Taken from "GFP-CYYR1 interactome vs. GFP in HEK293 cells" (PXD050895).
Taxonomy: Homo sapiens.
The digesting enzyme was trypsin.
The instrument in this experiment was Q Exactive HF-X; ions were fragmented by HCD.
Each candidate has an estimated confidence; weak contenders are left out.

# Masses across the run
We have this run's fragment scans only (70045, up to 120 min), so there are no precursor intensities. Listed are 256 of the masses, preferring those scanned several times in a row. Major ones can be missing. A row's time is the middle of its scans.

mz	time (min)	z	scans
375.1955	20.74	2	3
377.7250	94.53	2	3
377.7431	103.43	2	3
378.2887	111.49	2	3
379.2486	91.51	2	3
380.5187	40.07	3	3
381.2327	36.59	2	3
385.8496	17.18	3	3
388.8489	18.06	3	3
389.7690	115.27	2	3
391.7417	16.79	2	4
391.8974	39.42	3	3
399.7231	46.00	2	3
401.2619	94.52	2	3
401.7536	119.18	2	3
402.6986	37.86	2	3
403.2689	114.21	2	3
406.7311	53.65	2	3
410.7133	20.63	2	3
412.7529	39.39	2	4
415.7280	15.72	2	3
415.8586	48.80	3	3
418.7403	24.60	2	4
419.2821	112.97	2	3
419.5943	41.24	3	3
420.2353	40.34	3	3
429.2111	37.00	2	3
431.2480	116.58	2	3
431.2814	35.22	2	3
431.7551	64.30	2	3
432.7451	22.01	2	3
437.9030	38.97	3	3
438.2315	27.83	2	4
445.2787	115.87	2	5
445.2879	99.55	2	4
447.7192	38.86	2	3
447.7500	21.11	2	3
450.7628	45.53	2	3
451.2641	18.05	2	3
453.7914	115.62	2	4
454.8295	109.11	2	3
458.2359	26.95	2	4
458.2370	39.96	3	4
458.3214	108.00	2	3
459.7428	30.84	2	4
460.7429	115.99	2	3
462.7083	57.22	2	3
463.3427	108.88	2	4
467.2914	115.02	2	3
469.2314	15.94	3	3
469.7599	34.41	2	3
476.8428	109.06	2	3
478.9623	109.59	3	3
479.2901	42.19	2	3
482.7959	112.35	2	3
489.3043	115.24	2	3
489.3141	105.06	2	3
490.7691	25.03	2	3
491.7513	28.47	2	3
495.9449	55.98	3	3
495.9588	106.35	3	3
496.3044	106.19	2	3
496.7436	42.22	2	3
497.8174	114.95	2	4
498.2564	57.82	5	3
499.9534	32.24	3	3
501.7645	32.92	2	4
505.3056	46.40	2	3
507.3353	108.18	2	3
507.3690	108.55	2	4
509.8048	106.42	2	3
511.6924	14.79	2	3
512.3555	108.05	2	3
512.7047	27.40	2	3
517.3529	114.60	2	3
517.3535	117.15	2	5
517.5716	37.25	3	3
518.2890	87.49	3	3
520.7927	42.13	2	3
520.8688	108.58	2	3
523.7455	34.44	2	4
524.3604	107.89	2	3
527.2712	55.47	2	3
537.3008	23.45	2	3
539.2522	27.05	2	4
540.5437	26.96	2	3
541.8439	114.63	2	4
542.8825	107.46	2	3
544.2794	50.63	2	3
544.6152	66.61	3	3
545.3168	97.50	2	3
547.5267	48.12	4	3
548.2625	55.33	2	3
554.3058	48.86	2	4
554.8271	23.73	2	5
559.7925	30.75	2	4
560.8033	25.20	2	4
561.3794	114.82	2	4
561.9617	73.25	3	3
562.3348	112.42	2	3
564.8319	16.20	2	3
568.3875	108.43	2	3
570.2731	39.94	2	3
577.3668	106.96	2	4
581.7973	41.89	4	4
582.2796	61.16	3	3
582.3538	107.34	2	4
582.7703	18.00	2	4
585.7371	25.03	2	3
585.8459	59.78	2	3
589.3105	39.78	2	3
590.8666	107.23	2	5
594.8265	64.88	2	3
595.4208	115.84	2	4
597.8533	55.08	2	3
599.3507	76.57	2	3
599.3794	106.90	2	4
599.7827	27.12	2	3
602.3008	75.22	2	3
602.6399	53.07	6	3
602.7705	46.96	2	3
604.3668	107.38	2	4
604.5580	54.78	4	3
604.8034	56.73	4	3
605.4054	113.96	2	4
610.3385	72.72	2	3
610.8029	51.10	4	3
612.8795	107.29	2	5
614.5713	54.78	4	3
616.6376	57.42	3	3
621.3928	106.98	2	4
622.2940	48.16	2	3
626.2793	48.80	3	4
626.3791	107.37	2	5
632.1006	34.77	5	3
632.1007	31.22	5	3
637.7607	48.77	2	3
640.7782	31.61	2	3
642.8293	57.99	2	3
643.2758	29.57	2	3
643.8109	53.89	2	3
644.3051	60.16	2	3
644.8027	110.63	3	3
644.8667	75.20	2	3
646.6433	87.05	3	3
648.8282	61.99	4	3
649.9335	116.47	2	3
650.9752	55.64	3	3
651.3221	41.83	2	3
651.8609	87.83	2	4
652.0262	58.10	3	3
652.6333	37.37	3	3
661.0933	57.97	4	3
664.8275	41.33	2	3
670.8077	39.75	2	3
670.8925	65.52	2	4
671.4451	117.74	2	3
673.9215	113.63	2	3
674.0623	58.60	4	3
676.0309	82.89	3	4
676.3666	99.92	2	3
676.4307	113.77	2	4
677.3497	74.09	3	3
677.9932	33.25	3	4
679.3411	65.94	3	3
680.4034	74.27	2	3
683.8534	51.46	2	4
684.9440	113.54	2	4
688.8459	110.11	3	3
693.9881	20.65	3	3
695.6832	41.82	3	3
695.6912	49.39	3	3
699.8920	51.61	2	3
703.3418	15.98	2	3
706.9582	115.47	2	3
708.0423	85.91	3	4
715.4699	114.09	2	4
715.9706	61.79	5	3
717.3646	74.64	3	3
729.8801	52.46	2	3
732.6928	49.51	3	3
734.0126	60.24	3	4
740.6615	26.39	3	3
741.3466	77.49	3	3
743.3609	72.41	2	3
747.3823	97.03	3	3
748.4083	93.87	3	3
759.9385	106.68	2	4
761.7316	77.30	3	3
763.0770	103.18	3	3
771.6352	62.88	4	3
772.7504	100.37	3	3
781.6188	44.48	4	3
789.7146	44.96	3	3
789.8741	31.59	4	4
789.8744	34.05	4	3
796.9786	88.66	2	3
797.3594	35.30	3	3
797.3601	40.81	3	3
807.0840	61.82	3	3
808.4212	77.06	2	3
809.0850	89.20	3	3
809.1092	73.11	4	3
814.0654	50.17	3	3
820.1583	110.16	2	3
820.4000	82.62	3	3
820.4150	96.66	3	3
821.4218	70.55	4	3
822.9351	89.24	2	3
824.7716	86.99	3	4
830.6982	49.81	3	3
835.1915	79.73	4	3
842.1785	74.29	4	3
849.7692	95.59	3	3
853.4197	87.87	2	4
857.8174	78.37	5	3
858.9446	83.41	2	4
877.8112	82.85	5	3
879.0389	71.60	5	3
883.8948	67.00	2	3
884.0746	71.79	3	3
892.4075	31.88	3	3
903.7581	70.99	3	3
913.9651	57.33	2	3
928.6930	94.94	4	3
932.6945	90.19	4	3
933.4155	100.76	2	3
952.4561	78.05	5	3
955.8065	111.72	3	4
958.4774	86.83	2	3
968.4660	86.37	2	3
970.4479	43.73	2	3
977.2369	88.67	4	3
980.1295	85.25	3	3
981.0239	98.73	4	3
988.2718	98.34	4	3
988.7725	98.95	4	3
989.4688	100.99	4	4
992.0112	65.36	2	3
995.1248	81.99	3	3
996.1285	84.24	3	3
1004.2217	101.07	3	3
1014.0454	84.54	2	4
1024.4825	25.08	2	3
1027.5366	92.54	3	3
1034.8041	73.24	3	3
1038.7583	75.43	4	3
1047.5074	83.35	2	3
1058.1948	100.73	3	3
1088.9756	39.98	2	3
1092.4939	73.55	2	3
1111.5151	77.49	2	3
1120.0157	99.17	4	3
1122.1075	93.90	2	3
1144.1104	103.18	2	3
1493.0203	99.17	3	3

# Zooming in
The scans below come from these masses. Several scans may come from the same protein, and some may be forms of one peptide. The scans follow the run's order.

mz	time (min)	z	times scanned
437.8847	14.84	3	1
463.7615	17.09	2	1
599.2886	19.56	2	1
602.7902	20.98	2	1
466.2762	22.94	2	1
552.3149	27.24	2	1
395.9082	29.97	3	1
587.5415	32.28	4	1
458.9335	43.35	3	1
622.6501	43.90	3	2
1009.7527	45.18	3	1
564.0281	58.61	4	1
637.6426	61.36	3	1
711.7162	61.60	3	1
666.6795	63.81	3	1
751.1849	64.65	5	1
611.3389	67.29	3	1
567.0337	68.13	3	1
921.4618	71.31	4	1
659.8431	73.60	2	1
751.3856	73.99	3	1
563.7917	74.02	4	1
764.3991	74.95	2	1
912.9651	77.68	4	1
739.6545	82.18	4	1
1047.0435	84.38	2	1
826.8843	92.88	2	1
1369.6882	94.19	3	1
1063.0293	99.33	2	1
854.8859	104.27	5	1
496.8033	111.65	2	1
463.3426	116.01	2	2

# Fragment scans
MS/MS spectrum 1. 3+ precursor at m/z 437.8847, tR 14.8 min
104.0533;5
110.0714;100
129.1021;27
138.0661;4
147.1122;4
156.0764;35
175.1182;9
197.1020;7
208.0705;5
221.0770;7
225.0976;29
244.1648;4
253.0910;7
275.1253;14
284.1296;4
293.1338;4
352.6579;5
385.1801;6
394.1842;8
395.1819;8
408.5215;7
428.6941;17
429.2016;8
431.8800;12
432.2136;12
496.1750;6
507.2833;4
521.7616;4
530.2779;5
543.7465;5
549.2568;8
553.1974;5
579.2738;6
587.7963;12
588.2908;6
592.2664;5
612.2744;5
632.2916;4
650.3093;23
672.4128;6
Assignment: HDNEGSGSKRPK
Posterior probability: 99%
From: X-ray repair cross-complementing protein 6 (XRCC6, P12956)
Ion assignments:
ion	m/z
y1	147.1122
y2	244.1648
y6	672.4128
y10++	530.2779
y11++	587.7963
b2	253.0910
b4	496.1750
b5	553.1974
y1-H2O	129.1021
y10-NH3++	521.7616
y11-NH3++	579.2738
a2	225.0976
parent-H2O+++	431.8800
immonium H	110.0714
parent-H2O+++ iso1	432.2136

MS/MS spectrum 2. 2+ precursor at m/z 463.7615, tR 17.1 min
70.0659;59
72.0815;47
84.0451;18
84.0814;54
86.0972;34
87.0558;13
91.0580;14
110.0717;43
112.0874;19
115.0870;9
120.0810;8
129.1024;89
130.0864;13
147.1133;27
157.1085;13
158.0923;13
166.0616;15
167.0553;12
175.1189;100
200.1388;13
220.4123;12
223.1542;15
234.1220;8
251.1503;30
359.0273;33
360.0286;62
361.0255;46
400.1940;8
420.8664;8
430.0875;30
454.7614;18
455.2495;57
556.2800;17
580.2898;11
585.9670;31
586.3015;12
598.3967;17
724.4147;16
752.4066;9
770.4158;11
Assignment: RSAPSGPVR
Posterior probability: 90%
From: RNA-binding motif protein, X chromosome (RBMX, P38159)
Ion assignments:
ion	m/z
y1	175.1189
y8	770.4158
b6	556.2800
b8	752.4066
y1-H2O	157.1085
y1-NH3	158.0923
a8	724.4147
parent-H2O++	454.7614
parent-NH3++	455.2495
immonium P	70.0659
immonium V	72.0815
immonium R-NH3	112.0874

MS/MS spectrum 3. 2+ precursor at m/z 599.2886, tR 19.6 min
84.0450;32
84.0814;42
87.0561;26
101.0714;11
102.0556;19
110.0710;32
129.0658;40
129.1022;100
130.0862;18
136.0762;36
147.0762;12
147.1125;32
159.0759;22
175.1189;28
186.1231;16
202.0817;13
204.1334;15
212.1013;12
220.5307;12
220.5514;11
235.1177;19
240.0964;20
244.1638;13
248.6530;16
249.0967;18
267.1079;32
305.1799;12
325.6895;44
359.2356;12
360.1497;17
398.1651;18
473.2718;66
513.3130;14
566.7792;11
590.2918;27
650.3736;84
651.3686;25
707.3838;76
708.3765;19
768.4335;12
Assignment: TGNSMPHPATGK
Posterior probability: 99%
From: Treacle protein (TCOF1, Q13428)
Ion assignments:
ion	m/z
y1	147.1125
y2	204.1334
y3	305.1799
y5	473.2718
y7	707.3838
b2	159.0759
b4	360.1497
y1-H2O	129.1022
y1-NH3	130.0862
y2-H2O	186.1231
immonium K-NH3	84.0814
immonium N	87.0561
immonium H	110.0710

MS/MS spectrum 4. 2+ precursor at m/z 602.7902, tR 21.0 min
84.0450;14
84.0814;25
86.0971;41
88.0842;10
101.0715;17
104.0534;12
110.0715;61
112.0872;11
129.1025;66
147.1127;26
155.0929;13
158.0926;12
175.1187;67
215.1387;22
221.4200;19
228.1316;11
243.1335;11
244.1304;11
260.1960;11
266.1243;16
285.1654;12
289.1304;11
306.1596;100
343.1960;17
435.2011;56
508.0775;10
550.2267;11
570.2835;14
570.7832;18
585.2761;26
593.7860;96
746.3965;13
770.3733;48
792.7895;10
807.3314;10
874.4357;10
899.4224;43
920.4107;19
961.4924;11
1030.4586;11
Assignment: QRLQEDEMR
Posterior probability: 99%
From: UBX domain-containing protein 1 (UBXN1, Q04323)
Ion assignments:
ion	m/z
y1	175.1187
y2	306.1596
y3	435.2011
y4	550.2267
y6	807.3314
y7	920.4107
b2	285.1654
b6	770.3733
b7	899.4224
b8	1030.4586
y1-NH3	158.0926
y2-NH3	289.1304
a1	101.0715
parent-H2O++	593.7860
immonium E-H2O	84.0450
immonium L/I	86.0971
immonium M	104.0534
immonium R-NH3	112.0872

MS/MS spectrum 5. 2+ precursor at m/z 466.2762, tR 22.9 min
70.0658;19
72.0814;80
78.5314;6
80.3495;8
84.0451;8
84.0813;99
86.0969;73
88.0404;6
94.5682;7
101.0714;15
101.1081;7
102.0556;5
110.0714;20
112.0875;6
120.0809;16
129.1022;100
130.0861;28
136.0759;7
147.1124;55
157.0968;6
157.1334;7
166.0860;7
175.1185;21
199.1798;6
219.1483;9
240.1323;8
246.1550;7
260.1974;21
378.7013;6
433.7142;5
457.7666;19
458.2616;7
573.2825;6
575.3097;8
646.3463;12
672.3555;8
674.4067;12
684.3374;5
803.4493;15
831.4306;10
Assignment: KETDVVLK
Posterior probability: 90%
Not ruled out: KEVSDLIK (confidence 5%)
More than one peptide fits the precursor and some of the fragments.
From: A-kinase anchor protein 12 (AKAP12, Q02952)
Ion assignments, assuming the first:
ion	m/z
y1	147.1124
y2	260.1974
y6	674.4067
y7	803.4493
b5	573.2825
b6	672.3555
y1-H2O	129.1022
y1-NH3	130.0861
b2-H2O	240.1323
a1	101.1081
parent-NH3++	457.7666
immonium V	72.0814
immonium E-H2O	84.0451
immonium K-NH3	84.0813
immonium L/I	86.0969
immonium D	88.0404
immonium E	102.0556

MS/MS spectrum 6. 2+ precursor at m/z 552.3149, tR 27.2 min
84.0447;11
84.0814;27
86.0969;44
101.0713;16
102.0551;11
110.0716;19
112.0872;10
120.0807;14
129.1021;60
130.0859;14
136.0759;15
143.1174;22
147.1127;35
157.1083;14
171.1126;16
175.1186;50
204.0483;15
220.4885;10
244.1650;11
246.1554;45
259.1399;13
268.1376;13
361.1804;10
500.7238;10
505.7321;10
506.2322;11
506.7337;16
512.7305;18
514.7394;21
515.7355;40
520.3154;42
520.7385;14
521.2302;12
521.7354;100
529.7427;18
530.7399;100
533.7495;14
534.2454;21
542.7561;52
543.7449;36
Assignment: unidentified

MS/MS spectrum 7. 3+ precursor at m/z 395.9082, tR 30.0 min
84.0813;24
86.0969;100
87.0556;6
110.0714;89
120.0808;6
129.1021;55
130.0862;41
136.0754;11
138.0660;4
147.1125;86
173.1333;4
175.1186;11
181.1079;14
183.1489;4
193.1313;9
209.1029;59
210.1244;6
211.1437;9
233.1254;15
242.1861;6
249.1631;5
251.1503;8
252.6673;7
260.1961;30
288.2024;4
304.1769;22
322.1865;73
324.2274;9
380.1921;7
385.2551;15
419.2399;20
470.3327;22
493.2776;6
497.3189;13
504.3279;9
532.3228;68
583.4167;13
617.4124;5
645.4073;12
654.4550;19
Assignment: LHELPVPKPR
Posterior probability: 99%
From: MICAL-like protein 1 (MICALL1, Q8N3F8)
Ion assignments:
ion	m/z
y1	175.1186
y4	497.3189
y4++	249.1631
b2	251.1503
b3	380.1921
b4	493.2776
immonium K-NH3	84.0813
immonium L/I	86.0969
immonium H	110.0714
Likely co-fragmented peptide: HAIPIIK (2+, m/z 396.26): y1 147.1125, b2 209.1029, y2 260.1961, b3 322.1865, b4 419.2399, y4 470.3327, b5 532.3228, y5 583.4167, b6 645.4073, y6 654.4550

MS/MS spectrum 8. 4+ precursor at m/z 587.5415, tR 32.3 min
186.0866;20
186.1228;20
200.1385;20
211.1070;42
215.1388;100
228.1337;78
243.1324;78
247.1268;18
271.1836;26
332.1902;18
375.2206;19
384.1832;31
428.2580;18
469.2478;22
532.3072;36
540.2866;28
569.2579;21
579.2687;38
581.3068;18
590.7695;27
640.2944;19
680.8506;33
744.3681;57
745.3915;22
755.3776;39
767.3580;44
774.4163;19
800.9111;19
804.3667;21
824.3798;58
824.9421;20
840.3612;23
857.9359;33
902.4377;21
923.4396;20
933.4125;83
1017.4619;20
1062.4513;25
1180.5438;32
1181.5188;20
Assignment: VQNATTKGPNGVYDFSQAHNAK
Posterior probability: 90%
From: Melanoma-associated antigen D1 (MAGED1, Q9Y5V3)
Ion assignments:
ion	m/z
y3	332.1902
y4	469.2478
y5	540.2866
y7	755.3776
y8	902.4377
y9	1017.4619
y10	1180.5438
y10++	590.7695
y11++	640.2944
b2	228.1337
b2-NH3	211.1070
a2	200.1385
Likely co-fragmented peptide: PSETPQAEVGPTGCPHR (3+, m/z 588.28): y5 569.2579, y7 767.3580, y8 824.3798, y9 923.4396

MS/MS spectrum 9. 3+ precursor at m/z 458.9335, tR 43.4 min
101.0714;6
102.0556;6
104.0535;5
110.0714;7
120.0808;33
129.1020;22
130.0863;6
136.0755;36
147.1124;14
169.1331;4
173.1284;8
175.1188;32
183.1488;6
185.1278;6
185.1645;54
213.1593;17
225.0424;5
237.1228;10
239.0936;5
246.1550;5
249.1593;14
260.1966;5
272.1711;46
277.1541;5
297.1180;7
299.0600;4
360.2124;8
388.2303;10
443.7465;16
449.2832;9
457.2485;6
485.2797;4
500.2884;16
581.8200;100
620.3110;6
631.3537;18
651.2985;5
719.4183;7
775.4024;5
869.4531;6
Assignment: LVYILNRDAAAR
Posterior probability: 99%
From: Splicing factor 3B subunit 3 (SF3B3, Q15393)
Ion assignments:
ion	m/z
y1	175.1188
y2	246.1550
y4	388.2303
y8++	443.7465
y9++	500.2884
y10++	581.8200
y11++	631.3537
b2	213.1593
y8-NH3	869.4531
b8-H2O++	485.2797
a2	185.1645
YI-CO internal	249.1593
YI internal	277.1541
immonium Y	136.0755

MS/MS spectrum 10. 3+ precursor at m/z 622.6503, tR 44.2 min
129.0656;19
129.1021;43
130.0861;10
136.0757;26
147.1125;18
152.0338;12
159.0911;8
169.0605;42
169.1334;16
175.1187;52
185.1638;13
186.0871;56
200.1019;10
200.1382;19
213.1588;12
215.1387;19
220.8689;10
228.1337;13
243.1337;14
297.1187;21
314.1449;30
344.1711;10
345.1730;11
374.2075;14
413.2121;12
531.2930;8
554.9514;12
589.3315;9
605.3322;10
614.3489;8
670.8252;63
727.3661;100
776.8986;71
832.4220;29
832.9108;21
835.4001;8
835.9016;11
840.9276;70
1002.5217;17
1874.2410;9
Assignment: GQQVIVSYEDESSLRR
Posterior probability: 90%
From: PI-PLC X domain-containing protein 1 (PLCXD1, Q9NUJ7)
Ion assignments:
ion	m/z
y1	175.1187
y6++	374.2075
y11++	670.8252
y12++	727.3661
y13++	776.8986
y14++	840.9276
b2	186.0871
b3	314.1449
b4	413.2121
y14-NH3++	832.4220
b2-NH3	169.0605
b3-NH3	297.1187
VI-CO internal	185.1638
QV-CO internal	200.1382
VI internal	213.1588
QV internal	228.1337
immonium Y	136.0757

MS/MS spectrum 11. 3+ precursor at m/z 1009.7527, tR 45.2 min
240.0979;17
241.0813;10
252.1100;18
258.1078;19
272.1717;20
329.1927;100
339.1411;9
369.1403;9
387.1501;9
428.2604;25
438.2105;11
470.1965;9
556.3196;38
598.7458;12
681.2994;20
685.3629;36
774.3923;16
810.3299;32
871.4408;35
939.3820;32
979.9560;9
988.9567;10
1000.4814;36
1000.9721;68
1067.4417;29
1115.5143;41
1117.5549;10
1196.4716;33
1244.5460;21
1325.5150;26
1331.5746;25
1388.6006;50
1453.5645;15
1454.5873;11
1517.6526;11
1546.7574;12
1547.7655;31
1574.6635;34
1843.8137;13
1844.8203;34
Assignment: NHSVNEEEQEEQGEGSEDEWEQVGPR
Posterior probability: 99%
From: Ubiquitin carboxyl-terminal hydrolase 10 (USP10, Q14694)
Ion assignments:
ion	m/z
y2	272.1717
y3	329.1927
y4	428.2604
y5	556.3196
y6	685.3629
y7	871.4408
y8	1000.4814
y9	1115.5143
y10	1244.5460
y11	1331.5746
y12	1388.6006
y13	1517.6526
y14	1574.6635
b2	252.1100
b3	339.1411
b4	438.2105
b6	681.2994
b7	810.3299
b8	939.3820
b8++	470.1965
b9	1067.4417
b10	1196.4716
b10++	598.7458
b11	1325.5150
b12	1453.5645
EQ-H2O internal	240.0979
EQ internal	258.1078
EEQ-H2O internal	369.1403
EEQ internal	387.1501

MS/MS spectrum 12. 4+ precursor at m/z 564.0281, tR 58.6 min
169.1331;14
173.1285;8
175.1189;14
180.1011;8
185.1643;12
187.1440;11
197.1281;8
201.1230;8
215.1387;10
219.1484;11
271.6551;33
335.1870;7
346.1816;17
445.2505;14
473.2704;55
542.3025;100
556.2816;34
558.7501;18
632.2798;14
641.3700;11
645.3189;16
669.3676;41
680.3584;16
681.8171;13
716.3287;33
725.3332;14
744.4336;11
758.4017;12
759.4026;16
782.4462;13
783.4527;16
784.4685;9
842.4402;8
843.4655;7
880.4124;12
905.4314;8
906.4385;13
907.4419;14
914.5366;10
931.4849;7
Assignment: TSAKEEDAFHFVSYVPVNGR
Posterior probability: 90%
From: Ubiquitin carboxyl-terminal hydrolase isozyme L5 (UCHL5, Q9Y5K5)
Ion assignments:
ion	m/z
y1	175.1189
y3	346.1816
y4	445.2505
y5	542.3025
y5++	271.6551
y6	641.3700
b10++	558.7501
b11++	632.2798
b12++	681.8171
b13++	725.3332
b13-H2O++	716.3287
VP-CO internal	169.1331
VP internal	197.1281
Likely co-fragmented peptide: RGDINLLM[Oxidation]LGDPGTAK (3+, m/z 562.97): y5 473.2704, b5 556.2816, y7 645.3189, b6 669.3676, y8 758.4017, b7 782.4462, y9 905.4314

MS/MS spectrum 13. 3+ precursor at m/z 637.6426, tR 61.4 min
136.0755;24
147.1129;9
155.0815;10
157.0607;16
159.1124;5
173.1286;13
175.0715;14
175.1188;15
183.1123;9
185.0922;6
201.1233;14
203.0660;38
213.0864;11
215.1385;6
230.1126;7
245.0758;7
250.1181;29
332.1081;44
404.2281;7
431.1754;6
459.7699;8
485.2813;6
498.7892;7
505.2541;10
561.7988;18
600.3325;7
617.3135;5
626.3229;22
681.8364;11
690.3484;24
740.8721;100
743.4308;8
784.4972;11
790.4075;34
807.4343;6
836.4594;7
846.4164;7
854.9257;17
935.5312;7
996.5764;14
Assignment: SDEVTQEISDETRVFR
Posterior probability: 99%
From: Mitogen-activated protein kinase kinase kinase kinase 5 (MAP4K5, Q9Y4K4)
Ion assignments:
ion	m/z
y1	175.1188
y6++	404.2281
y8++	505.2541
y9++	561.7988
y10++	626.3229
y11++	690.3484
y12++	740.8721
y13++	790.4075
y14++	854.9257
b2	203.0660
b3	332.1081
b4	431.1754
y10-H2O++	617.3135
y11-NH3++	681.8364
y14-NH3++	846.4164
a2	175.0715
VT-CO internal	173.1286
VT-H2O internal	183.1123
VT internal	201.1233
TQ internal	230.1126
DE internal	245.0758

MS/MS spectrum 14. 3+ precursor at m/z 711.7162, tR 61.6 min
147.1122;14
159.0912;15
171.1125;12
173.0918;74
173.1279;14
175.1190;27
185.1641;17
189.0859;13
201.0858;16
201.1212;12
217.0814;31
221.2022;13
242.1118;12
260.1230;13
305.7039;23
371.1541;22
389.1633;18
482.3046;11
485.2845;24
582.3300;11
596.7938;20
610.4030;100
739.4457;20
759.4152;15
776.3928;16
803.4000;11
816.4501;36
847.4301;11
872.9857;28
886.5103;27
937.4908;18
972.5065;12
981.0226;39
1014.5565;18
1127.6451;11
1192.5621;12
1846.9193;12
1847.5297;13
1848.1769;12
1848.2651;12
Assignment: TASEINFDKLQFEPPLRK
Posterior probability: 99%
From: Mitogen-activated protein kinase kinase kinase kinase 5 (MAP4K5, Q9Y4K4)
Ion assignments:
ion	m/z
y1	147.1122
y5	610.4030
y5++	305.7039
y6	739.4457
y7	886.5103
y8	1014.5565
y9	1127.6451
y12++	759.4152
y13++	816.4501
y14++	872.9857
y16++	981.0226
b2	173.0918
b3	260.1230
b4	389.1633
y16-NH3++	972.5065
b3-H2O	242.1118
b4-H2O	371.1541
SE-CO internal	189.0859
SE internal	217.0814

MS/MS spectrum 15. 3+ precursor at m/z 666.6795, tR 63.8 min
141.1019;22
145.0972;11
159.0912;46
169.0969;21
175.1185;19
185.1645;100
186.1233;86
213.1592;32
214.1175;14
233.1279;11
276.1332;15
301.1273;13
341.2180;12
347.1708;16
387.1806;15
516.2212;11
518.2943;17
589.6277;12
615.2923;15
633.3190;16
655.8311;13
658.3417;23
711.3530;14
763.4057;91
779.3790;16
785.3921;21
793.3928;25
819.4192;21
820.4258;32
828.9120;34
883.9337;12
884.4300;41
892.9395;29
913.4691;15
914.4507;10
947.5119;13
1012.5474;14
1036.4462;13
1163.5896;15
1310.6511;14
Assignment: TAWNPLGEAAPPGELYRR
Posterior probability: 90%
From: HIRA-interacting protein 3 (HIRIP3, Q9BW71)
Ion assignments:
ion	m/z
y1	175.1185
y12++	658.3417
y14++	763.4057
y15++	820.4258
y16++	913.4691
a2	145.0972
immonium W	159.0912

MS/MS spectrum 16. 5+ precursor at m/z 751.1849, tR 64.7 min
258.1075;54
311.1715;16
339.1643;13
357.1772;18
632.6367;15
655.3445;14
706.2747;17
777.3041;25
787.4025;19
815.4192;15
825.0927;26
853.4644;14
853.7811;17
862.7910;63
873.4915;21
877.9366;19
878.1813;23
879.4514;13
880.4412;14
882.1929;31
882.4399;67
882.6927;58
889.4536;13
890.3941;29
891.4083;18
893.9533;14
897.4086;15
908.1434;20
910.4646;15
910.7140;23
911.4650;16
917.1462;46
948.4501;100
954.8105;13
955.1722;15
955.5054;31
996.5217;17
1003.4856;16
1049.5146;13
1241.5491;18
Assignment: LLGSDRVVVLESRPTENPTAHSNLYILAGHENSY
Posterior probability: 60%
Not ruled out: anything else (confidence 40%)
From: Mitogen-activated protein kinase kinase kinase kinase 5 (MAP4K5, Q9Y4K4), if the peptide is right
Ion assignments:
ion	m/z
y6	706.2747
y7	777.3041
y8	890.3941
y9	1003.4856
b23+++	825.0927
b24+++	862.7910
b25+++	917.1462

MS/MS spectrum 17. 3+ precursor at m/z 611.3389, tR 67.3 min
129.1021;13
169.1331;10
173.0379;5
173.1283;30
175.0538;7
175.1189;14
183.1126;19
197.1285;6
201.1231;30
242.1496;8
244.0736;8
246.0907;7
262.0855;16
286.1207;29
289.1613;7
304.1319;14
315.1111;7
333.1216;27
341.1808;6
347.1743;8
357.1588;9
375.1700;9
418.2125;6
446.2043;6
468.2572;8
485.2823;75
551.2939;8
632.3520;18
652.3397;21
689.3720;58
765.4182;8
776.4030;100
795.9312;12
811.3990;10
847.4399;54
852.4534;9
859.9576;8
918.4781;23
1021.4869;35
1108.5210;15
Assignment: IQVRLPDGTSLTQTFR
Posterior probability: 90%
From: UBX domain-containing protein 1 (UBXN1, Q04323)
Ion assignments:
ion	m/z
y1	175.1189
y4	551.2939
y5	652.3397
y6	765.4182
y7	852.4534
y14++	795.9312
y15++	859.9576
b2	242.1496
y7-NH3++	418.2125
y10-NH3	1108.5210
b12-H2O++	632.3520

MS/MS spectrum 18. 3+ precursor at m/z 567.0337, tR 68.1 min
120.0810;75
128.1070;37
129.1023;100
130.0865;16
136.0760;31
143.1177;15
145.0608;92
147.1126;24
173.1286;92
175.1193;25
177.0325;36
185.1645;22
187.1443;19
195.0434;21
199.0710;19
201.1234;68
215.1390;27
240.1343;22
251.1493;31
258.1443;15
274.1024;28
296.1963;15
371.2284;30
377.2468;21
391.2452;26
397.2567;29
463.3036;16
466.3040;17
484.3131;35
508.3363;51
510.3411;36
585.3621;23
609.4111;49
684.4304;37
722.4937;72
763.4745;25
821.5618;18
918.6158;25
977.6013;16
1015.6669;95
Assignment: VTLEKLPPVLVLHLK
Posterior probability: 99%
From: Ubiquitin carboxyl-terminal hydrolase 10 (USP10, Q14694)
Ion assignments:
ion	m/z
y1	147.1126
y3	397.2567
y4	510.3411
y5	609.4111
y6	722.4937
y7	821.5618
y8	918.6158
y9	1015.6669
y9++	508.3363
b2	201.1234
b6	684.4304
b7++	391.2452
b9	977.6013
y1-H2O	129.1023
y1-NH3	130.0865
b3-H2O	296.1963
b7-H2O	763.4745
a2	173.1286
TL-CO internal	187.1443
TL internal	215.1390
EK-H2O internal	240.1343
LH internal	251.1493
EK internal	258.1443
LEK internal	371.2284
LVLH internal	463.3036
LEKL internal	484.3131

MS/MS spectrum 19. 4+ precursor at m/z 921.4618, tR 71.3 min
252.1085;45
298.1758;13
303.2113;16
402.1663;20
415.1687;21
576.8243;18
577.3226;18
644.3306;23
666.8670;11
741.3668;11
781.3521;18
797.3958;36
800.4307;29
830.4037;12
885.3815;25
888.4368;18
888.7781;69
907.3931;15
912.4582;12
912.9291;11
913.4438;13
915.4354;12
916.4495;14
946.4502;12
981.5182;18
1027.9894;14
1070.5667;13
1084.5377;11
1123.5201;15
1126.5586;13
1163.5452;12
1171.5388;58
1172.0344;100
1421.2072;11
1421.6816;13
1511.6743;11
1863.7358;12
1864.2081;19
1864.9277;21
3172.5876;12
Assignment: NHYLNVTPNNLVHIYSPDSGDGSFLKPSQPFPK
Posterior probability: 60%
Not ruled out: anything else (confidence 40%)
From: Homologous recombination OB-fold protein (HROB, Q8N3J3), if the peptide is right
Ion assignments:
ion	m/z
y7	800.4307
y12++	666.8670
y26++	1421.2072
b2	252.1085
b3	415.1687
b6	741.3668
b15-NH3++	888.4368

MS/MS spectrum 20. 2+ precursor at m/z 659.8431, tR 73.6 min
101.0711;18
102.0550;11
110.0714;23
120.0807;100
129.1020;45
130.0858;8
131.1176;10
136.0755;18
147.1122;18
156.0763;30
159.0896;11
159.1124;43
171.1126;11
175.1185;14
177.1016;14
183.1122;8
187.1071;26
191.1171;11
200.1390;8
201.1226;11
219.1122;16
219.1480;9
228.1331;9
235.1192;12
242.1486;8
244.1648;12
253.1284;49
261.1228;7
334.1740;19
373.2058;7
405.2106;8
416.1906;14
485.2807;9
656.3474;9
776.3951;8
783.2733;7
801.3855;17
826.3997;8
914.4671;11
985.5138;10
Assignment: unknown

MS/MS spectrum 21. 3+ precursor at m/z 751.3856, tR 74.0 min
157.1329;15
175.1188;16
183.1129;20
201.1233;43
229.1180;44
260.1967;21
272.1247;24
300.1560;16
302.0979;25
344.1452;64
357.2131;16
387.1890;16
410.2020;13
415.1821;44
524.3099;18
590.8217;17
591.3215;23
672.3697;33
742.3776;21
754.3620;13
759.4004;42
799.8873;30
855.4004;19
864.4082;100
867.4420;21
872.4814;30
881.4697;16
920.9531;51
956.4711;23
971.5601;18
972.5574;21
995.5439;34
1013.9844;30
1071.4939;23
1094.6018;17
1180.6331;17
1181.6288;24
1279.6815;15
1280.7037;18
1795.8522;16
Assignment: VGDIIQIISKDDHNWWQGK
Posterior probability: 60%
Not ruled out: anything else (confidence 40%)
From: Peripheral plasma membrane protein CASK (CASK, O14936), if the peptide is right
Ion assignments:
ion	m/z
b3	272.1247
b12-H2O	1279.6815
Likely co-fragmented peptide: LDDAIEDCTNAVKLDDTYIK (3+, m/z 752.36): b2 229.1180, y2 260.1967, b3 344.1452, b4 415.1821, y4 524.3099, y6 754.3620, y7 867.4420, y8 995.5439, y9 1094.6018

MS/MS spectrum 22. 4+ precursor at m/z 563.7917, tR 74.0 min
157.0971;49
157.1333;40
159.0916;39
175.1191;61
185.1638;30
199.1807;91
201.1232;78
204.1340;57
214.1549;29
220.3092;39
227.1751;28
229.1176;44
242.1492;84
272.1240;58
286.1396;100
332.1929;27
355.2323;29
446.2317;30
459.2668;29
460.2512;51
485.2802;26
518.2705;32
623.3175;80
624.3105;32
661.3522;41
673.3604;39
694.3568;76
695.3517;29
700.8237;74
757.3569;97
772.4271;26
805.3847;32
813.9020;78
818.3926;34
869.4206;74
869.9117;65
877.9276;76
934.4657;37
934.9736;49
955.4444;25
Assignment: VGDIIQIISKDDHNWWQGK
Posterior probability: 99%
From: Peripheral plasma membrane protein CASK (CASK, O14936)
Ion assignments:
ion	m/z
y2	204.1340
y3	332.1929
y4	518.2705
y6	818.3926
y7	955.4444
y11++	700.8237
y12++	757.3569
y13++	813.9020
y14++	877.9276
y15++	934.4657
y15+++	623.3175
b2	157.0971
b3	272.1240
y13-NH3++	805.3847
y14-NH3++	869.4206
II-CO internal	199.1807
IS internal	201.1232
IQ-CO internal	214.1549
II internal	227.1751
DI internal	229.1176
IQ internal	242.1492
GDI internal	286.1396
IIQ internal	355.2323
immonium W	159.0916
y15++ iso1	934.9736

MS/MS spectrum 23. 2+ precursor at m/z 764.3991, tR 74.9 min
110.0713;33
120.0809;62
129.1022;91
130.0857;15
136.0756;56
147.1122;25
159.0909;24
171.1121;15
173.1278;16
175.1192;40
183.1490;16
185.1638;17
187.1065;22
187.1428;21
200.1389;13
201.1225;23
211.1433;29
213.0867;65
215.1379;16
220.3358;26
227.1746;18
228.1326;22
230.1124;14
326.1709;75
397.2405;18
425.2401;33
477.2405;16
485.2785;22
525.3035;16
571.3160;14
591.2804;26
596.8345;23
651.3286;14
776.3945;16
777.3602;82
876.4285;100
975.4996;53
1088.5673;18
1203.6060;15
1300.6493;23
Assignment: GGLPDLVVWNSQSR
Posterior probability: 99%
From: Fanconi-associated nuclease 1 (FAN1, Q9Y2M0)
Ion assignments:
ion	m/z
y1	175.1192
y4	477.2405
y5	591.2804
y6	777.3602
y7	876.4285
y8	975.4996
y9	1088.5673
y10	1203.6060
y11	1300.6493
b3	228.1326
a3	200.1389
LPD internal	326.1709
PDLV internal	425.2401
immonium W	159.0909

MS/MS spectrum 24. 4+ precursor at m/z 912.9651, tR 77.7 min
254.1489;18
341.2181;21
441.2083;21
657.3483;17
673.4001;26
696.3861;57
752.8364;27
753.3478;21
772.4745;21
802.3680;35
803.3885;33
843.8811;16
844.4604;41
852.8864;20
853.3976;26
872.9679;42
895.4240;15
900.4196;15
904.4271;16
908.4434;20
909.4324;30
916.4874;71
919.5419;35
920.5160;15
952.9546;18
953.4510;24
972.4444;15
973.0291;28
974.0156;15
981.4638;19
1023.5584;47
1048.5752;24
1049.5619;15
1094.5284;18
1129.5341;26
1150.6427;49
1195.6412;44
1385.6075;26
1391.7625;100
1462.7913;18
Assignment: unknown

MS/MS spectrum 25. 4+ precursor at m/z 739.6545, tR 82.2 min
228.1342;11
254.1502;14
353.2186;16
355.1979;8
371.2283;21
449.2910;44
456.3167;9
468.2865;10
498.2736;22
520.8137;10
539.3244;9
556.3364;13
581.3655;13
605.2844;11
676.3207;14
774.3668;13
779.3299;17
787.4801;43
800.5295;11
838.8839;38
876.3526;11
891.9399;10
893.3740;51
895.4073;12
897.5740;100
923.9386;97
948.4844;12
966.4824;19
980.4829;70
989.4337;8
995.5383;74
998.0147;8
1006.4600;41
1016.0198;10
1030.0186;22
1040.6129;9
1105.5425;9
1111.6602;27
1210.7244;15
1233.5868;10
Assignment: RAFSEADM[Oxidation]ERPLQELGLVPSAVLIVAK
Posterior probability: 60%
Not ruled out: anything else (confidence 40%)
From: UBX domain-containing protein 1 (UBXN1, Q04323), if the peptide is right
Ion assignments:
ion	m/z
y8	800.5295
y9	897.5740
y9++	449.2910
b13++	774.3668
b14++	838.8839
b16++	923.9386
b17++	980.4829
b18++	1030.0186
b9-CH4SO	989.4337
VPSA internal	355.1979
SAVL internal	371.2283
PSAVLI internal	581.3655

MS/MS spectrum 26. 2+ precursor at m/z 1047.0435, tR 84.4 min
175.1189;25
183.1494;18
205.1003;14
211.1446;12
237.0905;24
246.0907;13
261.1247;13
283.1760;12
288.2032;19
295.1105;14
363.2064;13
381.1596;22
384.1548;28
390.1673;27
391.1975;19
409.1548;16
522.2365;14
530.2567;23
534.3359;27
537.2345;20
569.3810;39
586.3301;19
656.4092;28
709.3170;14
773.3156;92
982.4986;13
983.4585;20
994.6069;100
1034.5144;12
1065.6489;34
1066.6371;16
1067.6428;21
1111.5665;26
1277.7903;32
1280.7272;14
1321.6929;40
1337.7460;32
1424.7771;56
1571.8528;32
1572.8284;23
Assignment: MGGYLFSGSQAPQLSPALLR
Posterior probability: 99%
From: F-box/LRR-repeat protein 12 (FBXL12, Q9NXK8)
Ion assignments:
ion	m/z
y1	175.1189
y2	288.2032
y5	569.3810
y6	656.4092
y9	994.6069
y10	1065.6489
y12	1280.7272
y13	1337.7460
y14	1424.7771
y15	1571.8528
b3	246.0907
b4	409.1548
b5	522.2365
a4	381.1596
GGYL internal	391.1975
Likely co-fragmented peptide: TNGKEPELLEPIPYEFM[Oxidation]A (2+, m/z 1047.50): y2 237.0905, b5 530.2567, y6 773.3156, y8 983.4585, b10 1111.5665, b12 1321.6929

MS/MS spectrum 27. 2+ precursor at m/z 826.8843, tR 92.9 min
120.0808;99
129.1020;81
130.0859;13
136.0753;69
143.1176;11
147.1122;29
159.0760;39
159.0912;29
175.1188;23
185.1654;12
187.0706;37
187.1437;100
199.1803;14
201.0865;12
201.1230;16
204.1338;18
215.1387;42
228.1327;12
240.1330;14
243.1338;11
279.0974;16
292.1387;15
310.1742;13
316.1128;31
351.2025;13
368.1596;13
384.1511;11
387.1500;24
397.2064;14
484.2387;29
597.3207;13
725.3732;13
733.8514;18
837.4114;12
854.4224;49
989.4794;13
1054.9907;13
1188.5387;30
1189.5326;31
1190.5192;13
Assignment: ADPGHWWASFFFGK
Posterior probability: 90%
From: Pancreatic progenitor cell differentiation and proliferation factor (PPDPF, Q9H3Y8)
Ion assignments:
ion	m/z
y1	147.1122
y2	204.1338
y3	351.2025
y8	989.4794
y12++	733.8514
b2	187.0706
y1-H2O	129.1020
y1-NH3	130.0859
a2	159.0760
PGH internal	292.1387
immonium F	120.0808
immonium W	159.0912
Likely co-fragmented peptide: DAEAWFNEKSKELTTEIDNNIEQISSYK (4+, m/z 826.40): y2 310.1742, b3 316.1128, b4 387.1500, y3 397.2064, y4 484.2387, y5 597.3207, y7 854.4224

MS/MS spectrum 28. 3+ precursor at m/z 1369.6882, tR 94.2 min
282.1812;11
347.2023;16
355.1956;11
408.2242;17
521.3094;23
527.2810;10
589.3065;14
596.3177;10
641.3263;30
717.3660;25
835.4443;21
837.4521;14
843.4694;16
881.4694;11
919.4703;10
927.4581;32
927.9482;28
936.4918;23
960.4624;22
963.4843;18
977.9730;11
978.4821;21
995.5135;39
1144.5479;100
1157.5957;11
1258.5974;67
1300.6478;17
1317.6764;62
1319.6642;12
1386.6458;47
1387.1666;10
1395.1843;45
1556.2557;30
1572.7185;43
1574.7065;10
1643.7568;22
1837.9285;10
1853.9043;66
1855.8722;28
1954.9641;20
Assignment: SAPVPVTTQNPPGAPPNVLWQTPLAWQNPSGWQNQTAR with an M+1 precursor
Posterior probability: 90%
From: Melanoma-associated antigen D1 (MAGED1, Q9Y5V3)
Ion assignments:
ion	m/z
y3	347.2023
y5	589.3065
y6	717.3660
y8	960.4624
y10	1144.5479
y11	1258.5974
y12	1386.6458
y13	1572.7185
y14	1643.7568
y16	1853.9043
y16++	927.4581
y17	1954.9641
y17++	977.9730
y24++	1395.1843
y28++	1556.2557
b4	355.1956
b9	881.4694
b10	995.5135
b14	1317.6764
b10-NH3	978.4821
b14-NH3	1300.6478
PLA internal	282.1812
PPNV internal	408.2242
PPNVL internal	521.3094
PVTTQ internal	527.2810
PLAWQ internal	596.3177
PVTTQN internal	641.3263

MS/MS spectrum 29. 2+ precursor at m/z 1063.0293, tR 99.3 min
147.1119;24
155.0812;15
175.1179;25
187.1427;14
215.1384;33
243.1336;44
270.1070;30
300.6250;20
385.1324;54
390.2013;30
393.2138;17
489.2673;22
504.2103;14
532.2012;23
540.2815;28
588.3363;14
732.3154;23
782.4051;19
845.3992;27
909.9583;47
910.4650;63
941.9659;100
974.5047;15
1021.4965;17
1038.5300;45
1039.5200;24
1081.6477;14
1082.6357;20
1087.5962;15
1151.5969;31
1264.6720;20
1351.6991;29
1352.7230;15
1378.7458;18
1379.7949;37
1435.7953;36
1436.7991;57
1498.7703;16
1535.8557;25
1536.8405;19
Assignment: LEPGDDFSLIQQEIFM[Oxidation]VK
Posterior probability: 99%
From: Mitogen-activated protein kinase kinase kinase kinase 5 (MAP4K5, Q9Y4K4)
Ion assignments:
ion	m/z
y1	147.1119
y3	393.2138
y4	540.2815
y6	782.4051
y7	910.4650
y8	1038.5300
y9	1151.5969
y10	1264.6720
y11	1351.6991
y12	1498.7703
y16++	941.9659
b2	243.1336
y8-NH3	1021.4965
y16-CH4SO++	909.9583
a2	215.1384
PG internal	155.0812
PGD internal	270.1070
PGDD internal	385.1324
EIF internal	390.2013
PGDDF internal	532.2012

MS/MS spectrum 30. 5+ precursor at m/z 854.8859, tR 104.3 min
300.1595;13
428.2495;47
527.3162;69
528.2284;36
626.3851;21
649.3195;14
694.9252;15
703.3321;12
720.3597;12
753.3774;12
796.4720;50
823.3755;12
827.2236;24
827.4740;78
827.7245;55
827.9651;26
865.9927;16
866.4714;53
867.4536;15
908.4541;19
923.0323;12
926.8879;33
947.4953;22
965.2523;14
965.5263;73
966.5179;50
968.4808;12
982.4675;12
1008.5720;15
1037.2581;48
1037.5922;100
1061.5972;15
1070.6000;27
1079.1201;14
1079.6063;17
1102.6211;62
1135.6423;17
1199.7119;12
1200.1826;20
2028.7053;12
Assignment: [Gln->pyro-Glu]-QVEVKEGLVPVSEDPVAIKIAELLENVTLIHKPVSLQPR
Posterior probability: 90%
From: Ubiquitin carboxyl-terminal hydrolase 10 (USP10, Q14694)
Ion assignments:
ion	m/z
y7	796.4720
y12++	694.9252
y15++	865.9927
y19++	1079.1201
y21++	1199.7119
y25+++	926.8879
y26+++	965.2523
y28+++	1037.2581
y30+++	1102.6211
y31+++	1135.6423
b7	753.3774
b8	866.4714
b9	965.5263
b30+++	1070.6000
KEGL internal	428.2495
PVSED internal	528.2284
y28+++ iso1	1037.5922

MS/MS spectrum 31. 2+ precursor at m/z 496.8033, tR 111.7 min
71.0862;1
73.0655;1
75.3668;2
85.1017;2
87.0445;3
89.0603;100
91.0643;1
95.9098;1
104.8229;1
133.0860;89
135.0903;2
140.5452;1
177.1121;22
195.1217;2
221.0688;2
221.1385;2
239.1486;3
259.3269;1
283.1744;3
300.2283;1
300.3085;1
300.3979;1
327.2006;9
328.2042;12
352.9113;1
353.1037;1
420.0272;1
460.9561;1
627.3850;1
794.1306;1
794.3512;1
Assignment: no peptide assigned

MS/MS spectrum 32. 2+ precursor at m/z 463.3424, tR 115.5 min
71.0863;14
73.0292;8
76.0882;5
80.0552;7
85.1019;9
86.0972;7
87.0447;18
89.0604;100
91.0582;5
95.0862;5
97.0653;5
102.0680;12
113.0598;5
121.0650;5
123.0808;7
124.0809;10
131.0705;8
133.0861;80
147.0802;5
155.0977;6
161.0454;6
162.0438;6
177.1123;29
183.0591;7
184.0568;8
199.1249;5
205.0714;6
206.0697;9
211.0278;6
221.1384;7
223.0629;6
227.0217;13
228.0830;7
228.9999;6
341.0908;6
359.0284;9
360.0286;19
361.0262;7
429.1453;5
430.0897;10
Assignment: no peptide assigned

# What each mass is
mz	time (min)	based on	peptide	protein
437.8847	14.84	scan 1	HDNEGSGSKRPK	XRCC6
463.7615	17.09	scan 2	RSAPSGPVR	RBMX
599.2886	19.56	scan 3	TGNSMPHPATGK	TCOF1
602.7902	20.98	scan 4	QRLQEDEMR	UBXN1
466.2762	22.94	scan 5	KETDVVLK	AKAP12
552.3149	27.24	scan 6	unknown	-
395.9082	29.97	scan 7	LHELPVPKPR	MICALL1
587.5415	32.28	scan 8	VQNATTKGPNGVYDFSQAHNAK	MAGED1
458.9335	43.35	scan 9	LVYILNRDAAAR	SF3B3
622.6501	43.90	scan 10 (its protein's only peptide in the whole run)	GQQVIVSYEDESSLRR	PLCXD1 (rests on one peptide)
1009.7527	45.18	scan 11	NHSVNEEEQEEQGEGSEDEWEQVGPR	USP10
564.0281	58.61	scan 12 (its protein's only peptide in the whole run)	TSAKEEDAFHFVSYVPVNGR	UCHL5 (rests on one peptide)
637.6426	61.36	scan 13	SDEVTQEISDETRVFR	MAP4K5
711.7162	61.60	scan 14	TASEINFDKLQFEPPLRK	MAP4K5
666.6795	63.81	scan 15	TAWNPLGEAAPPGELYRR	HIRIP3
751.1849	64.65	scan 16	LLGSDRVVVLESRPTENPTAHSNLYILAGHENSY (uncertain)	MAP4K5, if the peptide is right
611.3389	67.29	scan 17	IQVRLPDGTSLTQTFR	UBXN1
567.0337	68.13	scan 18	VTLEKLPPVLVLHLK	USP10
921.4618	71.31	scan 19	NHYLNVTPNNLVHIYSPDSGDGSFLKPSQPFPK (uncertain)	HROB, if the peptide is right
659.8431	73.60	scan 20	unknown	-
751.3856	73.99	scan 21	VGDIIQIISKDDHNWWQGK (uncertain)	CASK, if the peptide is right
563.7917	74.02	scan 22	VGDIIQIISKDDHNWWQGK	CASK
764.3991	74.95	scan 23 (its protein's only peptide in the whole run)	GGLPDLVVWNSQSR	FAN1 (rests on one peptide)
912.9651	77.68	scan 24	unknown	-
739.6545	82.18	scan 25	RAFSEADM[Oxidation]ERPLQELGLVPSAVLIVAK (uncertain)	UBXN1, if the peptide is right
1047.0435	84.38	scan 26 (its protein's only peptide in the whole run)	MGGYLFSGSQAPQLSPALLR	FBXL12 (rests on one peptide)
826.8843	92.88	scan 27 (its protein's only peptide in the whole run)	ADPGHWWASFFFGK	PPDPF (rests on one peptide)
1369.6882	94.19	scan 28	SAPVPVTTQNPPGAPPNVLWQTPLAWQNPSGWQNQTAR with an M+1 precursor	MAGED1
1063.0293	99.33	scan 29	LEPGDDFSLIQQEIFM[Oxidation]VK	MAP4K5
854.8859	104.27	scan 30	[Gln->pyro-Glu]-QVEVKEGLVPVSEDPVAIKIAELLENVTLIHKPVSLQPR	USP10
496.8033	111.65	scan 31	unknown	-
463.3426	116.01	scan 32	unknown	-

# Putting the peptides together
- Scans 4 and 17: 2 peptides of UBX domain-containing protein 1 (UBXN1, Q04323). These scans cover residues 136-144 and 216-231 of its 297 residues. Scan 25 may belong here too.
- Scans 8 and 28: 2 peptides of Melanoma-associated antigen D1 (MAGED1, Q9Y5V3). These scans cover residues 80-101 and 277-314 of its 778 residues.
- Scans 11, 18 and 30: 3 peptides of Ubiquitin carboxyl-terminal hydrolase 10 (USP10, Q14694). These scans cover residues 377-415, 561-586 and 673-687 of its 798 residues.
- Scans 13, 14 and 29: 3 peptides of Mitogen-activated protein kinase kinase kinase kinase 5 (MAP4K5, Q9Y4K4). These scans cover residues 53-70, 333-350 and 797-812 of its 846 residues. Scan 16 may belong here too.